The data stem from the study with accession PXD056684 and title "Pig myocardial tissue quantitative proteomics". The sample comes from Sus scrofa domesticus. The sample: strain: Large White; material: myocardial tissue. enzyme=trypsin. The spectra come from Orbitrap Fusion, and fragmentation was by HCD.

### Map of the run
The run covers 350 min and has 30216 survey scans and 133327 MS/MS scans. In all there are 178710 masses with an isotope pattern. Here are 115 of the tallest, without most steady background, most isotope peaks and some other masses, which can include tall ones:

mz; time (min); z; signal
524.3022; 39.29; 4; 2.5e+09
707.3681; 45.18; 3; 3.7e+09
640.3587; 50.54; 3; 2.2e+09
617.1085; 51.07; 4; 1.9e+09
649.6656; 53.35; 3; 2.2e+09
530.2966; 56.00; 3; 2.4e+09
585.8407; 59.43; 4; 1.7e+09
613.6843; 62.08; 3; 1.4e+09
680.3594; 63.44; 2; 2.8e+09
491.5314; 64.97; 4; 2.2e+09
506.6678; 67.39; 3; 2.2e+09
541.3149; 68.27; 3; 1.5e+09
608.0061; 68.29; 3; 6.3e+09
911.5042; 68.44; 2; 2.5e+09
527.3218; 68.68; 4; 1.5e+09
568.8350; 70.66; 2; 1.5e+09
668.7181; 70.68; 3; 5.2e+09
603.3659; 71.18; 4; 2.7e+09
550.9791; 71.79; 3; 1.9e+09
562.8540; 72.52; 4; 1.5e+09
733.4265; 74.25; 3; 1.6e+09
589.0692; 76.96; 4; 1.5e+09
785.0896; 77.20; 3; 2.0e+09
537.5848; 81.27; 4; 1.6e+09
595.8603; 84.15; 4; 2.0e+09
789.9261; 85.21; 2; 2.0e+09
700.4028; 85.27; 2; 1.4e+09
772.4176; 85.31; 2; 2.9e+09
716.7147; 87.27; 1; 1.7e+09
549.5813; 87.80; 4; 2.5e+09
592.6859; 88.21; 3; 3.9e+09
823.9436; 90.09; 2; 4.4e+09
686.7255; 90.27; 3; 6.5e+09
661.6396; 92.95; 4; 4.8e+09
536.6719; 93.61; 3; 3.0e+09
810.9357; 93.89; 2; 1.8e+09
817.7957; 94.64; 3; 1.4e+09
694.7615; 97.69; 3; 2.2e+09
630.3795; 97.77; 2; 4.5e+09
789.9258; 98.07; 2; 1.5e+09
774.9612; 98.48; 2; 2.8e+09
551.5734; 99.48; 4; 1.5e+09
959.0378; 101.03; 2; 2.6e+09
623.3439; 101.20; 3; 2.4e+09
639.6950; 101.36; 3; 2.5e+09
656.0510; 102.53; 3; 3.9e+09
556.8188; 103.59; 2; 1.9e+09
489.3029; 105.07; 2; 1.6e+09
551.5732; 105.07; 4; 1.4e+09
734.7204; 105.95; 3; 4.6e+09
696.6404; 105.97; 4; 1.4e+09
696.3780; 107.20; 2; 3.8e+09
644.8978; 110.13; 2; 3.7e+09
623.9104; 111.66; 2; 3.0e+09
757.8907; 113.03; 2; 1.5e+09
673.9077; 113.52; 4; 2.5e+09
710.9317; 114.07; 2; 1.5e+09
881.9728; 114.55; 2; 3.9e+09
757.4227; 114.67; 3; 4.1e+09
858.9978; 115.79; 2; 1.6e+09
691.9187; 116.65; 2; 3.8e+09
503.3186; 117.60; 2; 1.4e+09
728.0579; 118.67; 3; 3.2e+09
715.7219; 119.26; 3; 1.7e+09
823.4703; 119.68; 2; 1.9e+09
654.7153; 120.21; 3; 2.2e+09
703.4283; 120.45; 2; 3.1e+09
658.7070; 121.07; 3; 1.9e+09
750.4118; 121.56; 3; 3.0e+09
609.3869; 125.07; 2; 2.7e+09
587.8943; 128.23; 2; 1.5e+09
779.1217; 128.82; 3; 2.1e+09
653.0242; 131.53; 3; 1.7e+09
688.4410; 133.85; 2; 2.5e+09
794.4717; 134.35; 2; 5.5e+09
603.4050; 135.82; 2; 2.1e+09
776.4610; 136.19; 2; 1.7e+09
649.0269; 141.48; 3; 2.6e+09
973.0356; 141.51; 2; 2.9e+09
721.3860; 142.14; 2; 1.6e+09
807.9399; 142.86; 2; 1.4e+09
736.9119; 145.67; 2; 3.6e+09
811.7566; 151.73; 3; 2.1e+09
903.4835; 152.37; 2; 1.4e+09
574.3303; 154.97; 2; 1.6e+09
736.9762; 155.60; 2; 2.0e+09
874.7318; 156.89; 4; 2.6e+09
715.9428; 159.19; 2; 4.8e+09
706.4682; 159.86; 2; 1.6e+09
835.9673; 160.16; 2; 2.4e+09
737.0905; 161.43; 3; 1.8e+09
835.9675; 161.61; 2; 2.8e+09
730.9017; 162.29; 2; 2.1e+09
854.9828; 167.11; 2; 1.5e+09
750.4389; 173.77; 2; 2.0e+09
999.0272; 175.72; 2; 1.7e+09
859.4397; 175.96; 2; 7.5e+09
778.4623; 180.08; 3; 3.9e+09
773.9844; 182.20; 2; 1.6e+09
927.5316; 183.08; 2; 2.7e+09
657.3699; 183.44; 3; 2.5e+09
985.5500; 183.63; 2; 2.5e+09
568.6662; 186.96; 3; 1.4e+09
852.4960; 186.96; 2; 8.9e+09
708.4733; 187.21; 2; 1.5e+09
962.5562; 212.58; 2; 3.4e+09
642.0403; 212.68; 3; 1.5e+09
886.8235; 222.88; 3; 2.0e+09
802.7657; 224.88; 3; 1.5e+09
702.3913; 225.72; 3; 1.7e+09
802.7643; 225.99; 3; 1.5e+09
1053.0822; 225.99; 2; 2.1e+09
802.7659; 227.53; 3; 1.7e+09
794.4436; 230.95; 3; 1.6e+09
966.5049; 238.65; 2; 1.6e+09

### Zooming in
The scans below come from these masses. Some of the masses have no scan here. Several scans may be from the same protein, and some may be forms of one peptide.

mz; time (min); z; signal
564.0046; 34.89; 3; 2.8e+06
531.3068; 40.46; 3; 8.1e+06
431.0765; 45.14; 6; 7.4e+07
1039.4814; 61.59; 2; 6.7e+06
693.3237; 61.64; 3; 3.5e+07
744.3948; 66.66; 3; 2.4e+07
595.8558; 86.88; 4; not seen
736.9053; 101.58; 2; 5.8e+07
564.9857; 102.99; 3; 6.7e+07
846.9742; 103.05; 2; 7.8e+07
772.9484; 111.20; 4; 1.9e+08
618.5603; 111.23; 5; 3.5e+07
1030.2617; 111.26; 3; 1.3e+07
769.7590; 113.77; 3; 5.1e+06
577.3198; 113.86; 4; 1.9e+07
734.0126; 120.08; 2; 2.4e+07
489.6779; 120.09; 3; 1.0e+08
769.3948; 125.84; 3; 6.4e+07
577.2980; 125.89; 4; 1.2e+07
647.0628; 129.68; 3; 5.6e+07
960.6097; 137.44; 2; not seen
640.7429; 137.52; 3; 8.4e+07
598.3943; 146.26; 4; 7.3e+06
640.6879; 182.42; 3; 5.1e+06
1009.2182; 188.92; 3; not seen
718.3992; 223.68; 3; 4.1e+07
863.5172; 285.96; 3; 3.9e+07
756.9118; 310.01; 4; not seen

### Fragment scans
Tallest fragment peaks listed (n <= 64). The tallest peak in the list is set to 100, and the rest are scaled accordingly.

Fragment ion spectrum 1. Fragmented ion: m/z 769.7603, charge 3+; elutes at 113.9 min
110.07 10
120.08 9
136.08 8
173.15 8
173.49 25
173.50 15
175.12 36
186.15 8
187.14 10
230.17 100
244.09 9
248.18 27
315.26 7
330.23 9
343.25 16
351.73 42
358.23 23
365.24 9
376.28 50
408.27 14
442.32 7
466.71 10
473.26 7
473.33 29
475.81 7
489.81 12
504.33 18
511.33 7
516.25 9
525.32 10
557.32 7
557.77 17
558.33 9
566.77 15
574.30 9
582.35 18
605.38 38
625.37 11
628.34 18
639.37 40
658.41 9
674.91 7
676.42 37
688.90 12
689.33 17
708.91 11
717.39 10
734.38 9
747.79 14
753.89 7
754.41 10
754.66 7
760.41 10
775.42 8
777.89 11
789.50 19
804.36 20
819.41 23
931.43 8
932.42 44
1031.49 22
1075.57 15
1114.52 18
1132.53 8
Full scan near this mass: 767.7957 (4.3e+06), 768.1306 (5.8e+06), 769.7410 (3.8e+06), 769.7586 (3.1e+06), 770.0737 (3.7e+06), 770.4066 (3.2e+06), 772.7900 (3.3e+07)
Labelled peaks:
| m/z | ion |
|---|---|
| 175.12 | y1 +R |
| 760.41 | y6 |
| 708.91 | y10^2 |
| 343.25 | b1 +[TMT6plex]-L |
| 442.32 | b2 +V |
| 775.42 | b5 +SMD |
| 717.39 | b9^2 |
| 315.26 | a1 |
| 110.07 | imm(H) |
| 120.08 | imm(F) |
| 230.17 | whole tag |
Interpretation: [TMT6plex]-LVSMDDEGK[TMT6plex]IHSITFR via the M+1 peak
How sure: 70%
Not ruled out: anything else (30%)
From: Titin (A0A8D1CN76), if the peptide is right

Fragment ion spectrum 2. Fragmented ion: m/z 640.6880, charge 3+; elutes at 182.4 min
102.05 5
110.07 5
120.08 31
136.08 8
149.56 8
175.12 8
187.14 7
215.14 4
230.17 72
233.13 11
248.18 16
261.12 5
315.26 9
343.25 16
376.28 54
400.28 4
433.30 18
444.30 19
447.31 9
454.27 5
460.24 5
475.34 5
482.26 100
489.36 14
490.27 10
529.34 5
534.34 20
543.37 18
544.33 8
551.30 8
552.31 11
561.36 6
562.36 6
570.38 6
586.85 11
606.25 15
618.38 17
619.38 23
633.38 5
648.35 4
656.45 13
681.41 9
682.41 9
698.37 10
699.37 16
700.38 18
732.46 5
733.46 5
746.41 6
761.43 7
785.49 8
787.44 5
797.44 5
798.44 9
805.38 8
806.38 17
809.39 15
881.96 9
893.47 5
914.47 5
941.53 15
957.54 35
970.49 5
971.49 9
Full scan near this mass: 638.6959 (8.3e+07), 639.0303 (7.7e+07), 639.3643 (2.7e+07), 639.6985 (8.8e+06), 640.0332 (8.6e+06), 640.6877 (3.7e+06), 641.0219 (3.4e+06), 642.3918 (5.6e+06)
Labelled peaks:
| m/z | ion |
|---|---|
| 376.28 | y1 +K[TMT6plex] |
| 433.30 | y2 +G |
| 534.34 | y3 +T |
| 681.41 | y4 +F |
| 941.53 | y6 +PY |
| 343.25 | b1 +[TMT6plex]-L |
| 444.30 | b2 +T |
| 543.37 | b3 +V |
| 656.45 | b4 +L |
| 785.49 | b5 +E |
| 315.26 | a1 |
| 102.05 | imm(E) |
| 120.08 | imm(F) |
| 136.08 | imm(Y) |
| 230.17 | whole tag |
Interpretation: [TMT6plex]-LTVLEGDPYFTGK[TMT6plex] with a sodium ion in place of a proton (+21.982 Da) (unlocalised)
How sure: 90%
From: Titin (A0A8D1CN76)

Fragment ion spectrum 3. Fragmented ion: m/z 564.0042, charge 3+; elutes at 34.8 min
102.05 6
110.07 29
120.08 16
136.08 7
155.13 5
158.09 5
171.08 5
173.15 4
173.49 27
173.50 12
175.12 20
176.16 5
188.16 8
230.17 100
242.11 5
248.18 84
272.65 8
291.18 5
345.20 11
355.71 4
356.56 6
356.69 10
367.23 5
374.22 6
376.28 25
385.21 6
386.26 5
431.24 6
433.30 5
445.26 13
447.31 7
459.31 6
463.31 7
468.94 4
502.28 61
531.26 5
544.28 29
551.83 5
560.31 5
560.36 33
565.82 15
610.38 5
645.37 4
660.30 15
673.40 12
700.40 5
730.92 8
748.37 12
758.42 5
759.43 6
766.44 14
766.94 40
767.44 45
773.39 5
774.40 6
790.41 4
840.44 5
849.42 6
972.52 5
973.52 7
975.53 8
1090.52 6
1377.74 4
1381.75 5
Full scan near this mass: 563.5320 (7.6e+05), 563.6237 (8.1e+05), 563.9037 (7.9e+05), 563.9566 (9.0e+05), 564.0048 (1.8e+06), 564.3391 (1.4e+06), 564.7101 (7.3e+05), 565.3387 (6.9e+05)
Labelled peaks:
| m/z | ion |
|---|---|
| 376.28 | y1 +K[TMT6plex] |
| 463.31 | y2 +S |
| 560.36 | y3 +P |
| 459.31 | y4^2 +K[TMT6plex] |
| 673.40 | y8^2 |
| 345.20 | b1 +[TMT6plex]-D |
| 531.26 | b3 +GE |
| 660.30 | b4 +E |
| 773.39 | b5 +I |
| 565.82 | b6^2 +K[TMT6plex] |
| 374.22 | a2 |
| 102.05 | imm(E) |
| 230.17 | whole tag |
Interpretation: [TMT6plex]-DGEEIK[TMT6plex]PSK[TMT6plex]
How sure: 99%
From: Titin (A0A8D1CN76)

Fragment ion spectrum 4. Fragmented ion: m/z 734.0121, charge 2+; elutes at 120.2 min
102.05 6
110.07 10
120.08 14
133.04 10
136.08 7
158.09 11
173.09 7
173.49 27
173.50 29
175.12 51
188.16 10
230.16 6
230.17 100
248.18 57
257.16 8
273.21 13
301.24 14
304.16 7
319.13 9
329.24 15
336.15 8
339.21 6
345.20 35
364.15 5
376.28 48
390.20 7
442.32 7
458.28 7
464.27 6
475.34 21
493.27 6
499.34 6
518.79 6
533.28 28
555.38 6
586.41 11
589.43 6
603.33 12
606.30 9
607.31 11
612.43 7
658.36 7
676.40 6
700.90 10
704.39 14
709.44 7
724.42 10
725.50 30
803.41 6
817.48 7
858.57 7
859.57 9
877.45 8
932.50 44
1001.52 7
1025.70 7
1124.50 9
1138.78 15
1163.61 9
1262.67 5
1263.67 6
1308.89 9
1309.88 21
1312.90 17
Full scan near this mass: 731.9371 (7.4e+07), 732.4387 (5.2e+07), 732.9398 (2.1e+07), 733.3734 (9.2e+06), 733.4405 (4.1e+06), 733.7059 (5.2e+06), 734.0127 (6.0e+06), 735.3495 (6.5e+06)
Labelled peaks:
| m/z | ion |
|---|---|
| 376.28 | y1 +K[TMT6plex] |
| 586.41 | y3 +PL |
| 1025.70 | y7 |
| 1138.78 | y8 +I |
| 329.24 | b1 +[TMT6plex]-V |
| 442.32 | b2 +I |
| 499.34 | b3 +G |
| 612.43 | b4 +I |
| 301.24 | a1 |
| 725.50 | prec-NH3^2 |
| 230.17 | whole tag |
Interpretation: [TMT6plex]-VIGILRPLK[TMT6plex]
How sure: 99%
From: Titin (A0A8D1CN76)

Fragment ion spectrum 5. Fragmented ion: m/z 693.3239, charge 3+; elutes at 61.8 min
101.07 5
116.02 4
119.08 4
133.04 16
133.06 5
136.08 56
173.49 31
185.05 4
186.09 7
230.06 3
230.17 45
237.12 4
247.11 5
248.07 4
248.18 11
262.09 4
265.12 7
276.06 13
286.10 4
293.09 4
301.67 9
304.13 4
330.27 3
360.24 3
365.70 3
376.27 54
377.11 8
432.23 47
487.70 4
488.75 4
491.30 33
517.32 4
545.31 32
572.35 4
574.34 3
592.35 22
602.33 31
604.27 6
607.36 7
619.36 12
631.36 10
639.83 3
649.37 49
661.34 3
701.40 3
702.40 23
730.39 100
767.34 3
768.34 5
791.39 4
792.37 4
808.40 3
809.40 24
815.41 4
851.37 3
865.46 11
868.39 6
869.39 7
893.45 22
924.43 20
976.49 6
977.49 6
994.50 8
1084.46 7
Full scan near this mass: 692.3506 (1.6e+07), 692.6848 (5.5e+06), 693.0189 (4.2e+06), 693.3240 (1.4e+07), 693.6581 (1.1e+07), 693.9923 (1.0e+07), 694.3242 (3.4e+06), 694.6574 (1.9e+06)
Labelled peaks:
| m/z | ion |
|---|---|
| 376.27 | y1 +K[TMT6plex] |
| 491.30 | y2 +D |
| 592.35 | y3 +T |
| 649.37 | y4 +G |
| 809.40 | y5 +C[Carbamidomethyl] |
| 924.43 | y6 +D |
| 1084.46 | y7 +C[Carbamidomethyl] |
| 432.23 | b2 +[TMT6plex]-SD |
| 545.31 | b3 +I |
| 602.33 | b4 +G |
| 730.39 | b5 +Q |
| 893.45 | b6 +Y |
| 994.50 | b7 +T |
| 574.34 | y3-H2O |
| 631.36 | y4-H2O |
| 791.39 | y5-H2O |
| 792.37 | y5-NH3 |
| 976.49 | b7-H2O |
| 517.32 | a3 |
| 702.40 | a5 |
| 865.46 | a6 |
| 186.09 | int. GQ |
| 237.12 | int. YT-CO |
| 247.11 | int. YT-H2O |
| 248.07 | int. C[Carbamidomethyl]D-CO |
| 262.09 | int. TC[Carbamidomethyl] |
| 265.12 | int. YT |
| 276.06 | int. C[Carbamidomethyl]D |
| 377.11 | int. TC[Carbamidomethyl]D |
| 101.07 | imm(Q) |
| 133.04 | imm(C(cam)) |
| 136.08 | imm(Y) |
| 230.17 | whole tag |
| 977.49 | b7-H2O+i |
Interpretation: [TMT6plex]-SDIGQYTC[Carbamidomethyl]DC[Carbamidomethyl]GTDK[TMT6plex]
How sure: 99%
From: Titin (A0A8D1CN76)
Apparently also in the isolation window: [TMT6plex]-DSGDYTITAENASGSK[TMT6plex], charge 3, m/z 692.02; its peaks: b4 604.27, y4 607.36, b5 767.34, b6 868.39

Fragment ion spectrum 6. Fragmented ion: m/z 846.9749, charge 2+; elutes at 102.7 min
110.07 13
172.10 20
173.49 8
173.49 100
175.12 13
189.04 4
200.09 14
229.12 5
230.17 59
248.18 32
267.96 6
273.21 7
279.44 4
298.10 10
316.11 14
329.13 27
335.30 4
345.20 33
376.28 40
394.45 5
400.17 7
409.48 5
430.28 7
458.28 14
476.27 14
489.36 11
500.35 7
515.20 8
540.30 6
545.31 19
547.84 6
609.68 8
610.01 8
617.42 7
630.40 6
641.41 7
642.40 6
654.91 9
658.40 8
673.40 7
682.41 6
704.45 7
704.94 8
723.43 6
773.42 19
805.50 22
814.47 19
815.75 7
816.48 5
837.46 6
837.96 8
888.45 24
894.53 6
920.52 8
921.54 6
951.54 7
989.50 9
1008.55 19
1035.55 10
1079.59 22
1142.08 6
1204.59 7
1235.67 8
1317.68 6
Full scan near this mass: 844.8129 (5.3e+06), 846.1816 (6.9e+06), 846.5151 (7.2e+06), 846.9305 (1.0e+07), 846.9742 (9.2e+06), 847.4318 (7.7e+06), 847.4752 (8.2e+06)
Labelled peaks:
| m/z | ion |
|---|---|
| 376.28 | y1 +K[TMT6plex] |
| 489.36 | y2 +I |
| 617.42 | y3 +Q |
| 704.45 | y4 +S |
| 805.50 | y5 +T |
| 920.52 | y6 +D |
| 1035.55 | y7 +D |
| 1235.67 | y9 +SI |
| 345.20 | b1 +[TMT6plex]-D |
| 458.28 | b2 +L |
| 545.31 | b3 +S |
| 658.40 | b4 +I |
| 773.42 | b5 +D |
| 888.45 | b6 +D |
| 989.50 | b7 +T |
| 1204.59 | b9 +SQ |
| 1317.68 | b10 +I |
| 430.28 | a2 |
| 630.40 | a4 |
| 837.96 | prec-H2O^2 |
| 230.17 | whole tag |
Interpretation: [TMT6plex]-DLSIDDTSQIK[TMT6plex]
How sure: 99%
From: Titin (A0A8D1CN76)

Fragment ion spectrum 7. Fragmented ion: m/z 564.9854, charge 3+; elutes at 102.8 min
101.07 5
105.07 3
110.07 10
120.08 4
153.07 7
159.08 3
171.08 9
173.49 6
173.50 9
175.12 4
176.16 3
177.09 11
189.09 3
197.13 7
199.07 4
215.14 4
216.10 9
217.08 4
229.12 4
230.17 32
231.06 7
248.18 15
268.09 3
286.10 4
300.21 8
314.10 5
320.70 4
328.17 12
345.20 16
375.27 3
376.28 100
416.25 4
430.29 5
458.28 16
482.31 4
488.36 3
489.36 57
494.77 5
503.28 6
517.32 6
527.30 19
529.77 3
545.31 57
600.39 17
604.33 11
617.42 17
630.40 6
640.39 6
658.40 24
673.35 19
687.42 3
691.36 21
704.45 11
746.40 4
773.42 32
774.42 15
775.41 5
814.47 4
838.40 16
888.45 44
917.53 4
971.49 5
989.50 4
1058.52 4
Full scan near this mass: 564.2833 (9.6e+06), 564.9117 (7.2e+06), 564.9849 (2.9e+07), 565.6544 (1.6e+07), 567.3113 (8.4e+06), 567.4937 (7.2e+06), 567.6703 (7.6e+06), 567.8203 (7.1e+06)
Same neutral mass as scan 6, at another charge and at about the same time. Recurring here: scan 6's b4, b5, b6, b7, y1, y2, y3 and y4.
Labelled peaks:
| m/z | ion |
|---|---|
| 376.28 | y1 +K[TMT6plex] |
| 489.36 | y2 +I |
| 617.42 | y3 +Q |
| 704.45 | y4 +S |
| 345.20 | b1 +[TMT6plex]-D |
| 458.28 | b2 +L |
| 545.31 | b3 +S |
| 658.40 | b4 +I |
| 773.42 | b5 +D |
| 888.45 | b6 +D |
| 989.50 | b7 +T |
| 600.39 | y3-NH3 |
| 687.42 | y4-NH3 |
| 527.30 | b3-H2O |
| 640.39 | b4-H2O |
| 971.49 | b7-H2O |
| 1058.52 | b8-H2O |
| 430.29 | a2 |
| 517.32 | a3 |
| 630.40 | a4 |
| 171.08 | int. TS-H2O |
| 189.09 | int. TS |
| 199.07 | int. DT-H2O |
| 216.10 | int. SQ |
| 217.08 | int. DT |
| 229.12 | int. ID |
| 231.06 | int. DD |
| 101.07 | imm(Q) |
| 230.17 | whole tag |
Interpretation: [TMT6plex]-DLSIDDTSQIK[TMT6plex]
How sure: 99%
From: Titin (A0A8D1CN76)

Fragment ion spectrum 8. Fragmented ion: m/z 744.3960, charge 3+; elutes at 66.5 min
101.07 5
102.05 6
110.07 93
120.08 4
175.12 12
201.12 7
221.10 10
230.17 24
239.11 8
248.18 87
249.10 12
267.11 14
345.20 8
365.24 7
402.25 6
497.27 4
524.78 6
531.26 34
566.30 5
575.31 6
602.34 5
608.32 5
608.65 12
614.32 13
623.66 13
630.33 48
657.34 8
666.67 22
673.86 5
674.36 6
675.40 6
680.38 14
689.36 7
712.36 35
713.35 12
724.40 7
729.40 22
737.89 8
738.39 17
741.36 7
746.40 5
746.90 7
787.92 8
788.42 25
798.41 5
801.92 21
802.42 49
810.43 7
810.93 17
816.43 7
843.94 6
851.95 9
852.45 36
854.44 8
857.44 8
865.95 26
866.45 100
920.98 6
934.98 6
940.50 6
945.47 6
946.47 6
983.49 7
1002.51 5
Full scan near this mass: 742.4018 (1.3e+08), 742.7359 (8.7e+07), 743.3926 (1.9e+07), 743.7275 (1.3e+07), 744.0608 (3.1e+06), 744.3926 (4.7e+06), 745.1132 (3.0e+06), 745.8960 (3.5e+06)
Labelled peaks:
| m/z | ion |
|---|---|
| 175.12 | y1 +R |
| 402.25 | y3 +NI |
| 741.36 | y6 +SHD |
| 854.44 | y7 +L |
| 983.49 | y8 +E |
| 802.42 | b5 |
| 524.78 | b7^2 +VF |
| 575.31 | b8^2 +T |
| 689.36 | b10^2 +VE |
| 566.30 | b8-H2O^2 |
| 738.39 | prec-H2O^3 |
| 102.05 | imm(E) |
| 110.07 | imm(H) |
| 120.08 | imm(F) |
| 230.17 | whole tag |
Interpretation: [TMT6plex]-ERESAVFTVELSHDNIR
How sure: 90%
From: Titin (A0A8D1CN76)

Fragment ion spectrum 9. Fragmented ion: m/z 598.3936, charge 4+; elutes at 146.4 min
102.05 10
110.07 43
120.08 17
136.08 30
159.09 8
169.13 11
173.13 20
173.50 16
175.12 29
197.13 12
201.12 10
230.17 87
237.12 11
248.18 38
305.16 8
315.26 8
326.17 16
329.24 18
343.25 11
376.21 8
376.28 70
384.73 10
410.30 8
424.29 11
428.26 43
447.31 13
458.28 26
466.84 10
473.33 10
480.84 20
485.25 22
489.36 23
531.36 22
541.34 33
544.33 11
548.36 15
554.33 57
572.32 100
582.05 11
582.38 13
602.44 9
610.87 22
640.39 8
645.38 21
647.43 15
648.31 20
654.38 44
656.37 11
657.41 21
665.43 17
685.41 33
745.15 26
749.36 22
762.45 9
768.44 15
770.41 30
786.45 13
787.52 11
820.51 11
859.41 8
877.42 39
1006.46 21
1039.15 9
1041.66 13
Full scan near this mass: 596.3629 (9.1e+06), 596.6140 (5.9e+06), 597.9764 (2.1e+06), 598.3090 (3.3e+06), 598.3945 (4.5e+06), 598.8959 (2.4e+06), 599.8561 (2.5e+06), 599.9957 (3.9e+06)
Labelled peaks:
| m/z | ion |
|---|---|
| 376.28 | y1 +K[TMT6plex] |
| 447.31 | y2 +A |
| 548.36 | y3 +T |
| 647.43 | y4 +V |
| 762.45 | y5 +D |
| 665.43 | y8^2 +PLK[TMT6plex] |
| 343.25 | b1 +[TMT6plex]-L |
| 424.29 | b3^2 +K[TMT6plex]F |
| 480.84 | b4^2 +L |
| 531.36 | b5^2 +T |
| 582.05 | b9^3 |
| 315.26 | a1 |
| 120.08 | imm(F) |
| 230.17 | whole tag |
| 582.38 | b9^3+i |
Interpretation: [TMT6plex]-LK[TMT6plex]FLTPLK[TMT6plex]DVTAK[TMT6plex]
How sure: 99%
From: Titin (A0A8D1CN76)
Apparently also in the isolation window: [TMT6plex]-VENLTEGATYYFR, charge 3, m/z 597.98; its peaks: y1 175.12, b2 458.28, y3 485.25, b3 572.32, y4 648.31, b4 685.41, y5 749.36, b5 786.45, y7 877.42, y8 1006.46

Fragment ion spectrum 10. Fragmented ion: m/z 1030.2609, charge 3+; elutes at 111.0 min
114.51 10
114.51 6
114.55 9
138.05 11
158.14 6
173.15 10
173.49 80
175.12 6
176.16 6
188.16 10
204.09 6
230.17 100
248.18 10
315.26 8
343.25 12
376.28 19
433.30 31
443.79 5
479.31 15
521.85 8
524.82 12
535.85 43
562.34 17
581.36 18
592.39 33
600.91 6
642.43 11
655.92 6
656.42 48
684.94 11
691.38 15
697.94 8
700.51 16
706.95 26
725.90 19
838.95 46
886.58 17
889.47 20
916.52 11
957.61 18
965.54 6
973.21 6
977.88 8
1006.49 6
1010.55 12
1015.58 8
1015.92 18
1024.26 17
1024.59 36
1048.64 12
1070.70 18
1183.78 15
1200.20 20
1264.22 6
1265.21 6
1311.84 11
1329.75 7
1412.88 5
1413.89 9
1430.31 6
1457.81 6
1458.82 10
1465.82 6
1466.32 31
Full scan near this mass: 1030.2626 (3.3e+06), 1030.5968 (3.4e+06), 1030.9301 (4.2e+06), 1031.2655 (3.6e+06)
Labelled peaks:
| m/z | ion |
|---|---|
| 376.28 | y1 +K[TMT6plex] |
| 433.30 | y2 +G |
| 562.34 | y3 +E |
| 691.38 | y4 +E |
| 1048.64 | y5 +K[TMT6plex] |
| 524.82 | y5^2 |
| 581.36 | y6^2 +I |
| 725.90 | y8^2 +C[Carbamidomethyl]E |
| 838.95 | y10^2 +PE |
| 889.47 | y11^2 +T |
| 343.25 | b1 +[TMT6plex]-L |
| 700.51 | b2 +K[TMT6plex] |
| 886.58 | b4 +GE |
| 443.79 | b4^2 |
| 957.61 | b5 +A |
| 479.31 | b5^2 |
| 1070.70 | b6 +L |
| 535.85 | b6^2 |
| 1183.78 | b7 +L |
| 592.39 | b7^2 |
| 1311.84 | b8 +Q |
| 656.42 | b8^2 |
| 1412.88 | b9 +T |
| 706.95 | b9^2 |
| 1264.22 | b16^2 |
| 697.94 | b9-H2O^2 |
| 315.26 | a1 |
| 1024.26 | prec-H2O^3 |
| 1024.59 | prec-NH3^3 |
| 230.17 | whole tag |
| 1413.89 | b9+i |
Interpretation: [TMT6plex]-LK[TMT6plex]GEALLQTPEC[Carbamidomethyl]EIK[TMT6plex]EEGK[TMT6plex]
How sure: 99%
From: Titin (A0A8D1CN76)

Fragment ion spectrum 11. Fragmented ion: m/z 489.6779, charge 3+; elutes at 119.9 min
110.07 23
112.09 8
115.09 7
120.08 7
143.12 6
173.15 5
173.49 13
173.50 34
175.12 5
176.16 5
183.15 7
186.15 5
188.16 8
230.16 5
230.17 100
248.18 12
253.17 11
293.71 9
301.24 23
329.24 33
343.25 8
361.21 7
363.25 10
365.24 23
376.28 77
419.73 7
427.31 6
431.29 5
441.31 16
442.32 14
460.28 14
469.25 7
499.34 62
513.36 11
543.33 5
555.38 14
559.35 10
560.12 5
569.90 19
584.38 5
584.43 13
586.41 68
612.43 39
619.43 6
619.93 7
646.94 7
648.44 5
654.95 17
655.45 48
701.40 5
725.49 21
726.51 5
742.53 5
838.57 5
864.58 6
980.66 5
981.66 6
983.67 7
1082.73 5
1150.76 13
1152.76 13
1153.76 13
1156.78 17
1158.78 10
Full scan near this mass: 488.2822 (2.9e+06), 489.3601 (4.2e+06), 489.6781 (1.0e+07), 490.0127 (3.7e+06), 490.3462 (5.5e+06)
The same neutral mass as scan 4, at another charge and at about the same time. Shared peaks include that scan's b1, b2, b3, b4, y1 and y3.
Labelled peaks:
| m/z | ion |
|---|---|
| 376.28 | y1 +K[TMT6plex] |
| 586.41 | y3 +PL |
| 293.71 | y3^2 |
| 513.36 | y7^2 |
| 569.90 | y8^2 +I |
| 329.24 | b1 +[TMT6plex]-V |
| 442.32 | b2 +I |
| 499.34 | b3 +G |
| 612.43 | b4 +I |
| 441.31 | b6^2 +LR |
| 363.25 | y4-NH3^2 |
| 838.57 | y5-NH3 |
| 864.58 | b6-NH3 |
| 301.24 | a1 |
| 584.43 | a4 |
| 112.09 | imm(R-NH3) |
| 230.17 | whole tag |
Interpretation: [TMT6plex]-VIGILRPLK[TMT6plex]
How sure: 99%
From: Titin (A0A8D1CN76)

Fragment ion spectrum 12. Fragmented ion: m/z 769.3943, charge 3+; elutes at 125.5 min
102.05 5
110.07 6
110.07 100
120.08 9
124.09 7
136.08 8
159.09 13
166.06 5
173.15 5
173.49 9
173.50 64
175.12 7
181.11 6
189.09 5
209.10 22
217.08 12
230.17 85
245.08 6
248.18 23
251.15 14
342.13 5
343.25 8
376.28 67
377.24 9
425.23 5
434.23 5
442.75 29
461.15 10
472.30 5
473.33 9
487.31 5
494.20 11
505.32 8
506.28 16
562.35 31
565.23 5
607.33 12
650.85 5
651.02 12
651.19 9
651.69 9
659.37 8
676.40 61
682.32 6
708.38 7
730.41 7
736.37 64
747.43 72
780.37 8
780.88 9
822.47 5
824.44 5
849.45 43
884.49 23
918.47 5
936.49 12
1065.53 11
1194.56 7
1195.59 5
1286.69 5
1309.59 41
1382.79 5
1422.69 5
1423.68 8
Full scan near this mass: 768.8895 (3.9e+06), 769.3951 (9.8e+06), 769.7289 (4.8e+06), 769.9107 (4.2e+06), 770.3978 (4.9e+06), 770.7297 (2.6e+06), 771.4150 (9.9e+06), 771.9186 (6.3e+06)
Labelled peaks:
| m/z | ion |
|---|---|
| 376.28 | y1 +K[TMT6plex] |
| 562.35 | y2 +W |
| 676.40 | y3 +N |
| 747.43 | y4 +A |
| 884.49 | y5 +H |
| 442.75 | y5^2 |
| 377.24 | b1 +[TMT6plex]-F |
| 506.28 | b2 +E |
| 607.33 | b3 +T |
| 736.37 | b4 +E |
| 849.45 | b5 +I |
| 936.49 | b6 +S |
| 1065.53 | b7 +E |
| 1309.59 | b9 +ED |
| 780.37 | b11^2 +IH |
| 659.37 | y3-NH3 |
| 730.41 | y4-NH3 |
| 434.23 | y5-NH3^2 |
| 918.47 | b6-H2O |
| 708.38 | a4 |
| 181.11 | int. HA-CO |
| 189.09 | int. SE-CO |
| 209.10 | int. HA |
| 217.08 | int. SE |
| 245.08 | int. ED |
| 251.15 | int. IH |
| 461.15 | int. SEED |
| 102.05 | imm(E) |
| 110.07 | imm(H) |
| 120.08 | imm(F) |
| 159.09 | imm(W) |
| 230.17 | whole tag |
| 780.88 | b11^2+i |
Interpretation: [TMT6plex]-FETEISEEDIHANWK[TMT6plex]
How sure: 99%
From: Titin (A0A8D1CN76)

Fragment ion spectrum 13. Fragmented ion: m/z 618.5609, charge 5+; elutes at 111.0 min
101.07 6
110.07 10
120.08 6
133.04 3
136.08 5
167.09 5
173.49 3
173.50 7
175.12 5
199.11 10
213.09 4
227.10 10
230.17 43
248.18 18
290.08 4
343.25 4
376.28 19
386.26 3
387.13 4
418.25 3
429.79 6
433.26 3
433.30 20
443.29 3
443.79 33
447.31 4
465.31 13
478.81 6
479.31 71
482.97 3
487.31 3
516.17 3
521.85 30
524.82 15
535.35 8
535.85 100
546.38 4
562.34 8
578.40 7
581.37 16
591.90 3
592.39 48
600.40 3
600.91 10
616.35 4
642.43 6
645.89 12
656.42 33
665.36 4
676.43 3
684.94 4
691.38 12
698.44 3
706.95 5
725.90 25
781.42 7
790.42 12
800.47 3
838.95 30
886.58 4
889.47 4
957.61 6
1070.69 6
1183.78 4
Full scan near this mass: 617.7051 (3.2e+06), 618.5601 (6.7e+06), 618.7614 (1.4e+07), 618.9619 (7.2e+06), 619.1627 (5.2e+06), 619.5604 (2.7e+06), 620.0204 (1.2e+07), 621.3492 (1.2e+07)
The same neutral mass as scan 10, at another charge and at about the same time. Shared peaks include that scan's y2, y3, y4, y5^2, y6^2, y8^2, y10^2 and y11^2.
Labelled peaks:
| m/z | ion |
|---|---|
| 376.28 | y1 +K[TMT6plex] |
| 433.30 | y2 +G |
| 562.34 | y3 +E |
| 691.38 | y4 +E |
| 524.82 | y5^2 +K[TMT6plex] |
| 581.37 | y6^2 +I |
| 645.89 | y7^2 +E |
| 725.90 | y8^2 +C[Carbamidomethyl] |
| 790.42 | y9^2 +E |
| 838.95 | y10^2 +P |
| 889.47 | y11^2 +T |
| 343.25 | b1 +[TMT6plex]-L |
| 886.58 | b4 +K[TMT6plex]GE |
| 443.79 | b4^2 |
| 957.61 | b5 +A |
| 479.31 | b5^2 |
| 1070.69 | b6 +L |
| 535.85 | b6^2 |
| 1183.78 | b7 +L |
| 592.39 | b7^2 |
| 656.42 | b8^2 +Q |
| 706.95 | b9^2 +T |
| 781.42 | y9-H2O^2 |
| 698.44 | b9-NH3^2 |
| 199.11 | int. TP |
| 227.10 | int. PE |
| 290.08 | int. EC[Carbamidomethyl] |
| 387.13 | int. PEC[Carbamidomethyl] |
| 487.31 | int. K[TMT6plex]E |
| 516.17 | int. PEC[Carbamidomethyl]E |
| 616.35 | int. K[TMT6plex]EE |
| 101.07 | imm(Q) |
| 133.04 | imm(C(cam)) |
| 230.17 | whole tag |
Interpretation: [TMT6plex]-LK[TMT6plex]GEALLQTPEC[Carbamidomethyl]EIK[TMT6plex]EEGK[TMT6plex]
How sure: 99%
From: Titin (A0A8D1CN76)

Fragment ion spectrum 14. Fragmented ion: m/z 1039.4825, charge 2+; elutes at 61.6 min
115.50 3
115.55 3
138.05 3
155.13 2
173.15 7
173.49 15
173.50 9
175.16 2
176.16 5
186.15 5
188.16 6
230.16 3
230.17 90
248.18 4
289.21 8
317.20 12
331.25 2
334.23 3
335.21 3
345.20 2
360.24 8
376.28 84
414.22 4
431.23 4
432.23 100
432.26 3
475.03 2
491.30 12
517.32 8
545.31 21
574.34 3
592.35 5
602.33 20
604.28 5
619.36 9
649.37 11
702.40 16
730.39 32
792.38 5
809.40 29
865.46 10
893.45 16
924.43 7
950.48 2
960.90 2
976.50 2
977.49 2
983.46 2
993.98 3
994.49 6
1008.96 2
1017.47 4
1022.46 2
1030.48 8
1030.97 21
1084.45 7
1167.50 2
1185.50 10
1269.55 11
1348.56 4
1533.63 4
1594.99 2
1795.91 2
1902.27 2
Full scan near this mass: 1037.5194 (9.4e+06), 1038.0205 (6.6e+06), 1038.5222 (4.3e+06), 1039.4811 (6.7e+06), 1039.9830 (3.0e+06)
Same neutral mass as scan 5, in a different charge state and at about the same time. The peaks in common include scan 5's b7, y1, y2, y3, y4, y5, y6 and y7.
Labelled peaks:
| m/z | ion |
|---|---|
| 376.28 | y1 +K[TMT6plex] |
| 491.30 | y2 +D |
| 592.35 | y3 +T |
| 649.37 | y4 +G |
| 809.40 | y5 +C[Carbamidomethyl] |
| 924.43 | y6 +D |
| 1084.45 | y7 +C[Carbamidomethyl] |
| 1185.50 | y8 +T |
| 1348.56 | y9 +Y |
| 1533.63 | y11 +GQ |
| 317.20 | b1 +[TMT6plex]-S |
| 432.23 | b2 +D |
| 545.31 | b3 +I |
| 602.33 | b4 +G |
| 730.39 | b5 +Q |
| 893.45 | b6 +Y |
| 994.49 | b7 +T |
| 1269.55 | b9 +C[Carbamidomethyl]D |
| 574.34 | y3-H2O |
| 792.38 | y5-NH3 |
| 1167.50 | y8-H2O |
| 414.22 | b2-H2O |
| 976.50 | b7-H2O |
| 977.49 | b7-NH3 |
| 289.21 | a1 |
| 517.32 | a3 |
| 702.40 | a5 |
| 865.46 | a6 |
| 1030.48 | prec-H2O^2 |
| 1030.97 | prec-NH3^2 |
| 230.17 | whole tag |
Interpretation: [TMT6plex]-SDIGQYTC[Carbamidomethyl]DC[Carbamidomethyl]GTDK[TMT6plex]
How sure: 99%
From: Titin (A0A8D1CN76)

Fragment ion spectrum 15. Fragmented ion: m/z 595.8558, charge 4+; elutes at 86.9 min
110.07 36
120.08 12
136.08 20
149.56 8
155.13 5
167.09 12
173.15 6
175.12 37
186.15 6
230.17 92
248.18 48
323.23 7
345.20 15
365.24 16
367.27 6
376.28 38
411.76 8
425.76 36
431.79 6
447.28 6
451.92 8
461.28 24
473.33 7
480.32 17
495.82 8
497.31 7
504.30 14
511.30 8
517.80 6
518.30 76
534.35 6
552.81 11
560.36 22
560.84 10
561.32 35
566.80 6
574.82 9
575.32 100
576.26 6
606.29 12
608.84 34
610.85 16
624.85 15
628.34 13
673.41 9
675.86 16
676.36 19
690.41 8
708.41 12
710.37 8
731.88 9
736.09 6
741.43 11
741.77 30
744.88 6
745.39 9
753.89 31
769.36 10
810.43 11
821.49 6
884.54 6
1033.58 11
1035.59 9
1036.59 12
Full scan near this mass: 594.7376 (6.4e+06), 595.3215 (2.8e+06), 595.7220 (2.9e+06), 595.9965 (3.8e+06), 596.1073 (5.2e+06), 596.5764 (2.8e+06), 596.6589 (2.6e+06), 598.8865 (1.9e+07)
Compared with scan 3, this peptide measures about 690.40 Da heavier. The peaks in common include scan 3's y1, y3 and y8^2. Shifted by that mass: scan 3's b1 to 1035.59 (b4 here).
Labelled peaks:
| m/z | ion |
|---|---|
| 376.28 | y1 +K[TMT6plex] |
| 560.36 | y3 +PS |
| 673.41 | y8^2 |
| 1035.59 | b4 |
| 518.30 | b4^2 |
| 675.86 | b7^2 +GEE |
| 120.08 | imm(F) |
| 230.17 | whole tag |
| 676.36 | b7^2+i |
Interpretation: [TMT6plex]-WFK[TMT6plex]DGEEIK[TMT6plex]PSK[TMT6plex]
How sure: 90%
From: Titin (A0A8D1CN76)

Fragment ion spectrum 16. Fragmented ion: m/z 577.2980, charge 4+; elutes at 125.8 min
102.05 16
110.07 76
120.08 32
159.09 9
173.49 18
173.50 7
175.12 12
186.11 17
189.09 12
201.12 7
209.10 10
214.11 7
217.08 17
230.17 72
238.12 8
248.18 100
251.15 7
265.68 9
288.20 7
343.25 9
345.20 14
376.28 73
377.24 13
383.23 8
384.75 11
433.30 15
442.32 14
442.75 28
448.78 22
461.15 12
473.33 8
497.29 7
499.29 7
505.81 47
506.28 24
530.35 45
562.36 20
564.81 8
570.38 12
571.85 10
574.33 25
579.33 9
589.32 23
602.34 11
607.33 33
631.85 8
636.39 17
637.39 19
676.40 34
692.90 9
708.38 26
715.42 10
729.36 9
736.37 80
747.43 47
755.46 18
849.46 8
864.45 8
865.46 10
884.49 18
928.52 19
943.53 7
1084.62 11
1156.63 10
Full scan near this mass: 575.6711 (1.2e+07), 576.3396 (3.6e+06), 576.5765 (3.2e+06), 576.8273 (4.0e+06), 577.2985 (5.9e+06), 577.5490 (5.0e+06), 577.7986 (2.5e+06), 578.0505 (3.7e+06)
Same neutral mass as scan 12, at another charge and at about the same time. Recurring here: that scan's b4, b5, y1, y2, y3, y4, y5 and y5^2.
Labelled peaks:
| m/z | ion |
|---|---|
| 376.28 | y1 +K[TMT6plex] |
| 562.36 | y2 +W |
| 676.40 | y3 +N |
| 747.43 | y4 +A |
| 884.49 | y5 +H |
| 442.75 | y5^2 |
| 499.29 | y6^2 +I |
| 729.36 | y10^2 |
| 377.24 | b1 +[TMT6plex]-F |
| 506.28 | b2 +E |
| 607.33 | b3 +T |
| 736.37 | b4 +E |
| 849.46 | b5 +I |
| 589.32 | b3-H2O |
| 579.33 | a3 |
| 708.38 | a4 |
| 189.09 | int. SE-CO |
| 201.12 | int. IS |
| 209.10 | int. HA |
| 217.08 | int. SE |
| 251.15 | int. IH |
| 461.15 | int. SEED |
| 102.05 | imm(E) |
| 110.07 | imm(H) |
| 120.08 | imm(F) |
| 159.09 | imm(W) |
| 230.17 | whole tag |
Interpretation: [TMT6plex]-FETEISEEDIHANWK[TMT6plex]
How sure: 99%
From: Titin (A0A8D1CN76)

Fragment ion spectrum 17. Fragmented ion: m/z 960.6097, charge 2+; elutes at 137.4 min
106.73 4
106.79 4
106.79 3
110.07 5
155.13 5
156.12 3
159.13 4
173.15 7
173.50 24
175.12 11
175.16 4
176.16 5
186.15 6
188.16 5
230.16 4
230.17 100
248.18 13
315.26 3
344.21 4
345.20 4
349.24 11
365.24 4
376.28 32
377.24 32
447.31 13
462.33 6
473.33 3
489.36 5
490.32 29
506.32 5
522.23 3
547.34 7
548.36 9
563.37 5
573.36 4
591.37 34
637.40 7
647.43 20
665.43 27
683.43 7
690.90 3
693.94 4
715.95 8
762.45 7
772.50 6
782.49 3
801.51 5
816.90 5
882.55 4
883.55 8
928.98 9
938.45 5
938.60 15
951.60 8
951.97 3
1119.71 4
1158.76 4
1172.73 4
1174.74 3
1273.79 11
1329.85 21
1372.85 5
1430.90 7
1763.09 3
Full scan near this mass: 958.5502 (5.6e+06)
Against scan 9, this peptide measures about 470.34 Da lighter. The peaks in common include that scan's y1, y2, y3, y4, y5 and y8^2.
Labelled peaks:
| m/z | ion |
|---|---|
| 376.28 | y1 +K[TMT6plex] |
| 447.31 | y2 +A |
| 548.36 | y3 +T |
| 647.43 | y4 +V |
| 762.45 | y5 +D |
| 1119.71 | y6 +K[TMT6plex] |
| 1329.85 | y8 +PL |
| 665.43 | y8^2 |
| 1430.90 | y9 +T |
| 715.95 | y9^2 |
| 772.50 | y10^2 +L |
| 377.24 | b1 +[TMT6plex]-F |
| 490.32 | b2 +L |
| 591.37 | b3 +T |
| 801.51 | b5 +PL |
| 1158.76 | b6 +K[TMT6plex] |
| 1273.79 | b7 +D |
| 637.40 | b7^2 |
| 573.36 | b3-H2O |
| 349.24 | a1 |
| 462.33 | a2 |
| 563.37 | a3 |
| 951.60 | prec-H2O^2 |
| 683.43 | int. PLK[TMT6plex]D |
| 883.55 | int. PLK[TMT6plex]DVT |
| 230.17 | whole tag |
Interpretation: [TMT6plex]-FLTPLK[TMT6plex]DVTAK[TMT6plex]
How sure: 99%
From: Titin (A0A8D1CN76)

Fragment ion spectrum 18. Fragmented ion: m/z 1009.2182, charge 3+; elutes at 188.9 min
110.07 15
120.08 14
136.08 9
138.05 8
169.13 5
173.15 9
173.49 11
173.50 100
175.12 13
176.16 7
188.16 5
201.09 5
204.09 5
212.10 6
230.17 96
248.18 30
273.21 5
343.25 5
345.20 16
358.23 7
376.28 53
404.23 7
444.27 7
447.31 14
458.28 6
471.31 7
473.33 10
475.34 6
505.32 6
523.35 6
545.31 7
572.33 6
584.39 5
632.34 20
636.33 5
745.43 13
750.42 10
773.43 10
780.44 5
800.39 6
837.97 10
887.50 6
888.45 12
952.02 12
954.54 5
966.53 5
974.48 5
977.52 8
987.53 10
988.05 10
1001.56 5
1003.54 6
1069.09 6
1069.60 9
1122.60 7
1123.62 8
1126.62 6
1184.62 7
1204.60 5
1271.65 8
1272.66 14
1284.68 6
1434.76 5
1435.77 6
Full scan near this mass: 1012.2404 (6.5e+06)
Labelled peaks:
| m/z | ion |
|---|---|
| 376.28 | y1 +K[TMT6plex] |
| 447.31 | y2 +A |
| 750.42 | y5 +SSE |
| 1122.60 | y9 |
| 1069.09 | y16^2 |
| 1126.62 | y17^2 +D |
| 345.20 | b1 +[TMT6plex]-D |
| 458.28 | b2 +L |
| 545.31 | b3 +S |
| 773.43 | b5 +ID |
| 888.45 | b6 +D |
| 837.97 | b11^2 |
| 887.50 | b12^2 +V |
| 952.02 | b13^2 +E |
| 745.43 | a5 |
| 230.17 | whole tag |
| 1069.60 | y16^2+i |
Interpretation: [TMT6plex]-DLSIDDTSQIK[TMT6plex]VEAMGLSSEAK[TMT6plex] via the M+1 peak
How sure: 99%
From: Titin (A0A8D1CN76)

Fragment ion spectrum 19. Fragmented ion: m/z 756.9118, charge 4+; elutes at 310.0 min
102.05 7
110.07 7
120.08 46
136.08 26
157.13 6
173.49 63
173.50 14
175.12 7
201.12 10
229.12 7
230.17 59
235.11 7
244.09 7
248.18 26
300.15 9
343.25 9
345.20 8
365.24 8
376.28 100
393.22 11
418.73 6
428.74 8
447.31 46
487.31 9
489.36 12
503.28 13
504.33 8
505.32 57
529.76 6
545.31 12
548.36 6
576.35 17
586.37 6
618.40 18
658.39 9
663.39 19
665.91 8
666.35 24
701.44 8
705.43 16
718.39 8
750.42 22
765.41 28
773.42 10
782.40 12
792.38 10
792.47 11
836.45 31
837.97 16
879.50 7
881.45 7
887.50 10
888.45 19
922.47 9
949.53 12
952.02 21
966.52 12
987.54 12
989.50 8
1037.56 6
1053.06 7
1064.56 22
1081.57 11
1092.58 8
Compared with scan 6, this peptide measures about 1331.68 Da heavier. Recurring here: scan 6's b1, b3, b4, b5, b6, b7 and y1.
Labelled peaks:
| m/z | ion |
|---|---|
| 376.28 | y1 +K[TMT6plex] |
| 447.31 | y2 +A |
| 576.35 | y3 +E |
| 663.39 | y4 +S |
| 750.42 | y5 +S |
| 345.20 | b1 +[TMT6plex]-D |
| 545.31 | b3 +LS |
| 658.39 | b4 +I |
| 773.42 | b5 +D |
| 888.45 | b6 +D |
| 989.50 | b7 +T |
| 837.97 | b11^2 |
| 887.50 | b12^2 +V |
| 952.02 | b13^2 +E |
| 987.54 | b14^2 +A |
| 1053.06 | b15^2 +M |
| 1081.57 | b16^2 +G |
| 300.15 | int. VEA |
| 586.37 | int. K[TMT6plex]VE |
| 102.05 | imm(E) |
| 230.17 | whole tag |
Interpretation: [TMT6plex]-DLSIDDTSQIK[TMT6plex]VEAMGLSSEAK[TMT6plex]
How sure: 99%
From: Titin (A0A8D1CN76)

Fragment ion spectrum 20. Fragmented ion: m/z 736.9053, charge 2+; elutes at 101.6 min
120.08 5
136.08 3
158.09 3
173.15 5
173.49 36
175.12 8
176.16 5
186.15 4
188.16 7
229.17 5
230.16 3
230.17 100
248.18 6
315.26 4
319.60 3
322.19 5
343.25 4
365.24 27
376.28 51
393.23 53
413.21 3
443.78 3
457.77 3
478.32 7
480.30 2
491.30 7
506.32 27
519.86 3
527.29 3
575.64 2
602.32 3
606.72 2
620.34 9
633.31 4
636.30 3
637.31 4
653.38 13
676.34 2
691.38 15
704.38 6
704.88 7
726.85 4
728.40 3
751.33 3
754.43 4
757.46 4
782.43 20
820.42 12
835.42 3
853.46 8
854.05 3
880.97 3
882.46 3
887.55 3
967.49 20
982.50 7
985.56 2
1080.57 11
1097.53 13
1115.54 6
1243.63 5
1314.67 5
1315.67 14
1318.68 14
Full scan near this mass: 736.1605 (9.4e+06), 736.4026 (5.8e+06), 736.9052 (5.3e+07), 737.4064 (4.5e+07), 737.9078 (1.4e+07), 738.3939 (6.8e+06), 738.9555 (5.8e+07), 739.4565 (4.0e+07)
Labelled peaks:
| m/z | ion |
|---|---|
| 376.28 | y1 +K[TMT6plex] |
| 491.30 | y2 +D |
| 620.34 | y3 +E |
| 691.38 | y4 +A |
| 820.42 | y5 +E |
| 967.49 | y6 +F |
| 1080.57 | y7 +I |
| 393.23 | b1 +[TMT6plex]-Y |
| 506.32 | b2 +I |
| 653.38 | b3 +F |
| 782.43 | b4 +E |
| 853.46 | b5 +A |
| 982.50 | b6 +E |
| 1097.53 | b7 +D |
| 365.24 | a1 |
| 478.32 | a2 |
| 754.43 | a4 |
| 120.08 | imm(F) |
| 136.08 | imm(Y) |
| 230.17 | whole tag |
Interpretation: [TMT6plex]-YIFEAEDK[TMT6plex]
How sure: 99%
From: Titin (A0A8D1CN76)

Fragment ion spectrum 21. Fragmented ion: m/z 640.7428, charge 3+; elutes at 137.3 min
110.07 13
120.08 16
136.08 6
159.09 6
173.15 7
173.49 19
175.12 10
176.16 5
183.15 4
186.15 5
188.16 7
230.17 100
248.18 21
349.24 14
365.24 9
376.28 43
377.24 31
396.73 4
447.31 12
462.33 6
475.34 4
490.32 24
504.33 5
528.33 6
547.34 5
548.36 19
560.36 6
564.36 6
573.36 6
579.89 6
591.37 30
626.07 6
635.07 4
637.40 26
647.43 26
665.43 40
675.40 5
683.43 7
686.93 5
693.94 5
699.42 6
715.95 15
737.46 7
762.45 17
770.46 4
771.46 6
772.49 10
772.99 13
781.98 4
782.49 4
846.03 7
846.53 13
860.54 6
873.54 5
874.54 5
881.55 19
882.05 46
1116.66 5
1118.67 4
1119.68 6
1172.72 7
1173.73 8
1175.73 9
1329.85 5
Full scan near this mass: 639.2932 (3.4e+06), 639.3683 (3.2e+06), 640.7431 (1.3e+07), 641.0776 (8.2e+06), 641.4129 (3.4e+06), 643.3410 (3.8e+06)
Same neutral mass as scan 17, in a different charge state and at about the same time. Recurring here: scan 17's y2, y3, y4, y5, y8, y8^2, y9^2 and y10^2.
Labelled peaks:
| m/z | ion |
|---|---|
| 376.28 | y1 +K[TMT6plex] |
| 447.31 | y2 +A |
| 548.36 | y3 +T |
| 647.43 | y4 +V |
| 762.45 | y5 +D |
| 560.36 | y6^2 +K[TMT6plex] |
| 1329.85 | y8 +PL |
| 665.43 | y8^2 |
| 715.95 | y9^2 +T |
| 772.49 | y10^2 +L |
| 377.24 | b1 +[TMT6plex]-F |
| 490.32 | b2 +L |
| 591.37 | b3 +T |
| 579.89 | b6^2 +PLK[TMT6plex] |
| 637.40 | b7^2 +D |
| 686.93 | b8^2 +V |
| 737.46 | b9^2 +T |
| 573.36 | b3-H2O |
| 349.24 | a1 |
| 462.33 | a2 |
| 635.07 | prec-NH3^3 |
| 683.43 | int. PLK[TMT6plex]D |
| 120.08 | imm(F) |
| 230.17 | whole tag |
| 772.99 | y10^2+i |
Interpretation: [TMT6plex]-FLTPLK[TMT6plex]DVTAK[TMT6plex]
How sure: 99%
From: Titin (A0A8D1CN76)

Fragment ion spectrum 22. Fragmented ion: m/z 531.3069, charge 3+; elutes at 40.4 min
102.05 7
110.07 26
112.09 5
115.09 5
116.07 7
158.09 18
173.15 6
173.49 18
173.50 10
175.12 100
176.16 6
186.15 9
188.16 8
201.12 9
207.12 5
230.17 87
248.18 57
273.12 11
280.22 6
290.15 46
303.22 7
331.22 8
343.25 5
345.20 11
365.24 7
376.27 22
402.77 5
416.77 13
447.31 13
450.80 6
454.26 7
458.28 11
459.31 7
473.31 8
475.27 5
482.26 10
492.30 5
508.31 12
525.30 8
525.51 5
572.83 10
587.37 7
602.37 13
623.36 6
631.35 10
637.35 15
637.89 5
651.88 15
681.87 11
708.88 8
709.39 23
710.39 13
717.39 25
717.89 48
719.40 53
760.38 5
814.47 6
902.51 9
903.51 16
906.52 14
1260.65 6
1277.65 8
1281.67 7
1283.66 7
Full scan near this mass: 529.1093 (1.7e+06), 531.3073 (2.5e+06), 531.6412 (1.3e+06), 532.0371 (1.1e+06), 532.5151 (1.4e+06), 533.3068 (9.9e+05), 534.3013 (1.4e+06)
Labelled peaks:
| m/z | ion |
|---|---|
| 175.12 | y1 +R |
| 290.15 | y2 +D |
| 760.38 | y6 |
| 631.35 | y9^2 +SGK[TMT6plex] |
| 331.22 | b1 +[TMT6plex]-T |
| 475.27 | b3 +SG |
| 416.77 | b4^2 +K[TMT6plex] |
| 473.31 | b5^2 +L |
| 587.37 | b7^2 +DI |
| 651.88 | b8^2 +E |
| 709.39 | b9^2 +D |
| 158.09 | y1-NH3 |
| 273.12 | y2-NH3 |
| 303.22 | a1 |
| 525.30 | prec-H2O^3 |
| 102.05 | imm(E) |
| 112.09 | imm(R-NH3) |
| 230.17 | whole tag |
Interpretation: [TMT6plex]-TSGK[TMT6plex]LDIEDR
How sure: 99%
From: Titin (A0A8D1CN76)

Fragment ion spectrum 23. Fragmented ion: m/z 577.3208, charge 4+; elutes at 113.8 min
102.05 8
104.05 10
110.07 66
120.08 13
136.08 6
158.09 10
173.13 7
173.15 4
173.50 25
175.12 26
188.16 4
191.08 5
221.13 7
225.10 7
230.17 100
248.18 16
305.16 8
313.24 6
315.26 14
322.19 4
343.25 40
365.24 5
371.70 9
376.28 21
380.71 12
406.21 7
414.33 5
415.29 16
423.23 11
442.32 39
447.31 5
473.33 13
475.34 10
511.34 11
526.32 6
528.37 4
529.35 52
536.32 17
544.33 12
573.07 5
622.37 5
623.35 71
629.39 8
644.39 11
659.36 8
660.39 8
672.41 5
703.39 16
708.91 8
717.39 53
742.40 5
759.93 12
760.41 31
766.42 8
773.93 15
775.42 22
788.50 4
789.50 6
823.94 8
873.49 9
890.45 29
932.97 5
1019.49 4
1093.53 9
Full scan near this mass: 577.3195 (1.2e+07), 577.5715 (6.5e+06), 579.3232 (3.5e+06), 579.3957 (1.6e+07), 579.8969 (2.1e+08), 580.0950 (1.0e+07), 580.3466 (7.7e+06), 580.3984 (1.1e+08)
Labelled peaks:
| m/z | ion |
|---|---|
| 175.12 | y1 +R |
| 322.19 | y2 +F |
| 423.23 | y3 +T |
| 536.32 | y4 +I |
| 623.35 | y5 +S |
| 760.41 | y6 +H |
| 380.71 | y6^2 |
| 873.49 | y7 +I |
| 644.39 | y9^2 +GK[TMT6plex] |
| 708.91 | y10^2 +E |
| 766.42 | y11^2 +D |
| 823.94 | y12^2 +D |
| 932.97 | y14^2 +SM |
| 343.25 | b1 +[TMT6plex]-L |
| 442.32 | b2 +V |
| 529.35 | b3 +S |
| 660.39 | b4 +M |
| 775.42 | b5 +D |
| 890.45 | b6 +D |
| 1019.49 | b7 +E |
| 717.39 | b9^2 +GK[TMT6plex] |
| 773.93 | b10^2 +I |
| 158.09 | y1-NH3 |
| 305.16 | y2-NH3 |
| 406.21 | y3-NH3 |
| 742.40 | y6-H2O |
| 371.70 | y6-H2O^2 |
| 511.34 | b3-H2O |
| 315.26 | a1 |
| 414.33 | a2 |
| 573.07 | prec-NH3^4 |
| 225.10 | int. HS |
| 415.29 | int. GK[TMT6plex] |
| 526.32 | int. EGK[TMT6plex]-H2O |
| 528.37 | int. GK[TMT6plex]I |
| 544.33 | int. EGK[TMT6plex] |
| 659.36 | int. DEGK[TMT6plex] |
| 102.05 | imm(E) |
| 104.05 | imm(M) |
| 110.07 | imm(H) |
| 120.08 | imm(F) |
| 230.17 | whole tag |
Interpretation: [TMT6plex]-LVSMDDEGK[TMT6plex]IHSITFR
How sure: 99%
From: Titin (A0A8D1CN76)

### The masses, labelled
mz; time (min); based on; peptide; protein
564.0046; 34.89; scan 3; [TMT6plex]-DGEEIK[TMT6plex]PSK[TMT6plex]; Titin (A0A8D1CN76)
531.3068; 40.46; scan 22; [TMT6plex]-TSGK[TMT6plex]LDIEDR; Titin (A0A8D1CN76)
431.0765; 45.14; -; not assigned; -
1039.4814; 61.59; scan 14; [TMT6plex]-SDIGQYTC[Carbamidomethyl]DC[Carbamidomethyl]GTDK[TMT6plex]; Titin (A0A8D1CN76)
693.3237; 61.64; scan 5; [TMT6plex]-SDIGQYTC[Carbamidomethyl]DC[Carbamidomethyl]GTDK[TMT6plex]; Titin (A0A8D1CN76)
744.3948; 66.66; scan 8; [TMT6plex]-ERESAVFTVELSHDNIR; Titin (A0A8D1CN76)
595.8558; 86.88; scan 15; [TMT6plex]-WFK[TMT6plex]DGEEIK[TMT6plex]PSK[TMT6plex]; Titin (A0A8D1CN76)
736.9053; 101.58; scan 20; [TMT6plex]-YIFEAEDK[TMT6plex]; Titin (A0A8D1CN76)
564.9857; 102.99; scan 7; [TMT6plex]-DLSIDDTSQIK[TMT6plex]; Titin (A0A8D1CN76)
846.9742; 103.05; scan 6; [TMT6plex]-DLSIDDTSQIK[TMT6plex]; Titin (A0A8D1CN76)
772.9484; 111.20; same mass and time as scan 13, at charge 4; [TMT6plex]-LK[TMT6plex]GEALLQTPEC[Carbamidomethyl]EIK[TMT6plex]EEGK[TMT6plex]; Titin (A0A8D1CN76)
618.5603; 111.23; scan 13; [TMT6plex]-LK[TMT6plex]GEALLQTPEC[Carbamidomethyl]EIK[TMT6plex]EEGK[TMT6plex]; Titin (A0A8D1CN76)
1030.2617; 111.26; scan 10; [TMT6plex]-LK[TMT6plex]GEALLQTPEC[Carbamidomethyl]EIK[TMT6plex]EEGK[TMT6plex]; Titin (A0A8D1CN76)
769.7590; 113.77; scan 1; [TMT6plex]-LVSMDDEGK[TMT6plex]IHSITFR via the M+1 peak (uncertain); Titin (A0A8D1CN76), if the peptide is right
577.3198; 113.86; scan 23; [TMT6plex]-LVSMDDEGK[TMT6plex]IHSITFR; Titin (A0A8D1CN76)
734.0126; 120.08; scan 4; [TMT6plex]-VIGILRPLK[TMT6plex]; Titin (A0A8D1CN76)
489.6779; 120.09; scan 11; [TMT6plex]-VIGILRPLK[TMT6plex]; Titin (A0A8D1CN76)
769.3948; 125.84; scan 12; [TMT6plex]-FETEISEEDIHANWK[TMT6plex]; Titin (A0A8D1CN76)
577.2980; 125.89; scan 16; [TMT6plex]-FETEISEEDIHANWK[TMT6plex]; Titin (A0A8D1CN76)
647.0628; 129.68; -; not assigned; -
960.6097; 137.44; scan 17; [TMT6plex]-FLTPLK[TMT6plex]DVTAK[TMT6plex]; Titin (A0A8D1CN76)
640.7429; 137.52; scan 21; [TMT6plex]-FLTPLK[TMT6plex]DVTAK[TMT6plex]; Titin (A0A8D1CN76)
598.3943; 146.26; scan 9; [TMT6plex]-LK[TMT6plex]FLTPLK[TMT6plex]DVTAK[TMT6plex]; Titin (A0A8D1CN76)
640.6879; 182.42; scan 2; [TMT6plex]-LTVLEGDPYFTGK[TMT6plex] plus a sodium ion in place of a proton (+21.982 Da), site not determined; Titin (A0A8D1CN76)
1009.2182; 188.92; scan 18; [TMT6plex]-DLSIDDTSQIK[TMT6plex]VEAMGLSSEAK[TMT6plex] via the M+1 peak; Titin (A0A8D1CN76)
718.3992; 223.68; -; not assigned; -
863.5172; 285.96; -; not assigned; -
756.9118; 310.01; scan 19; [TMT6plex]-DLSIDDTSQIK[TMT6plex]VEAMGLSSEAK[TMT6plex]; Titin (A0A8D1CN76)

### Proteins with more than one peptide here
- Scans 2, 3, 4, 5, 6, 7, 8, 9, 10, 11, 12, 13, 14, 15, 16, 17, 18, 19, 20, 21, 22 and 23: 15 peptides of Titin (A0A8D1CN76). These scans cover residues 5506-5513, 5526-5555, 5570-5620, 5647-5658, 5679-5702, 5723-5756 and 5792-5800 of its 27023 residues. Scan 1 may belong here too.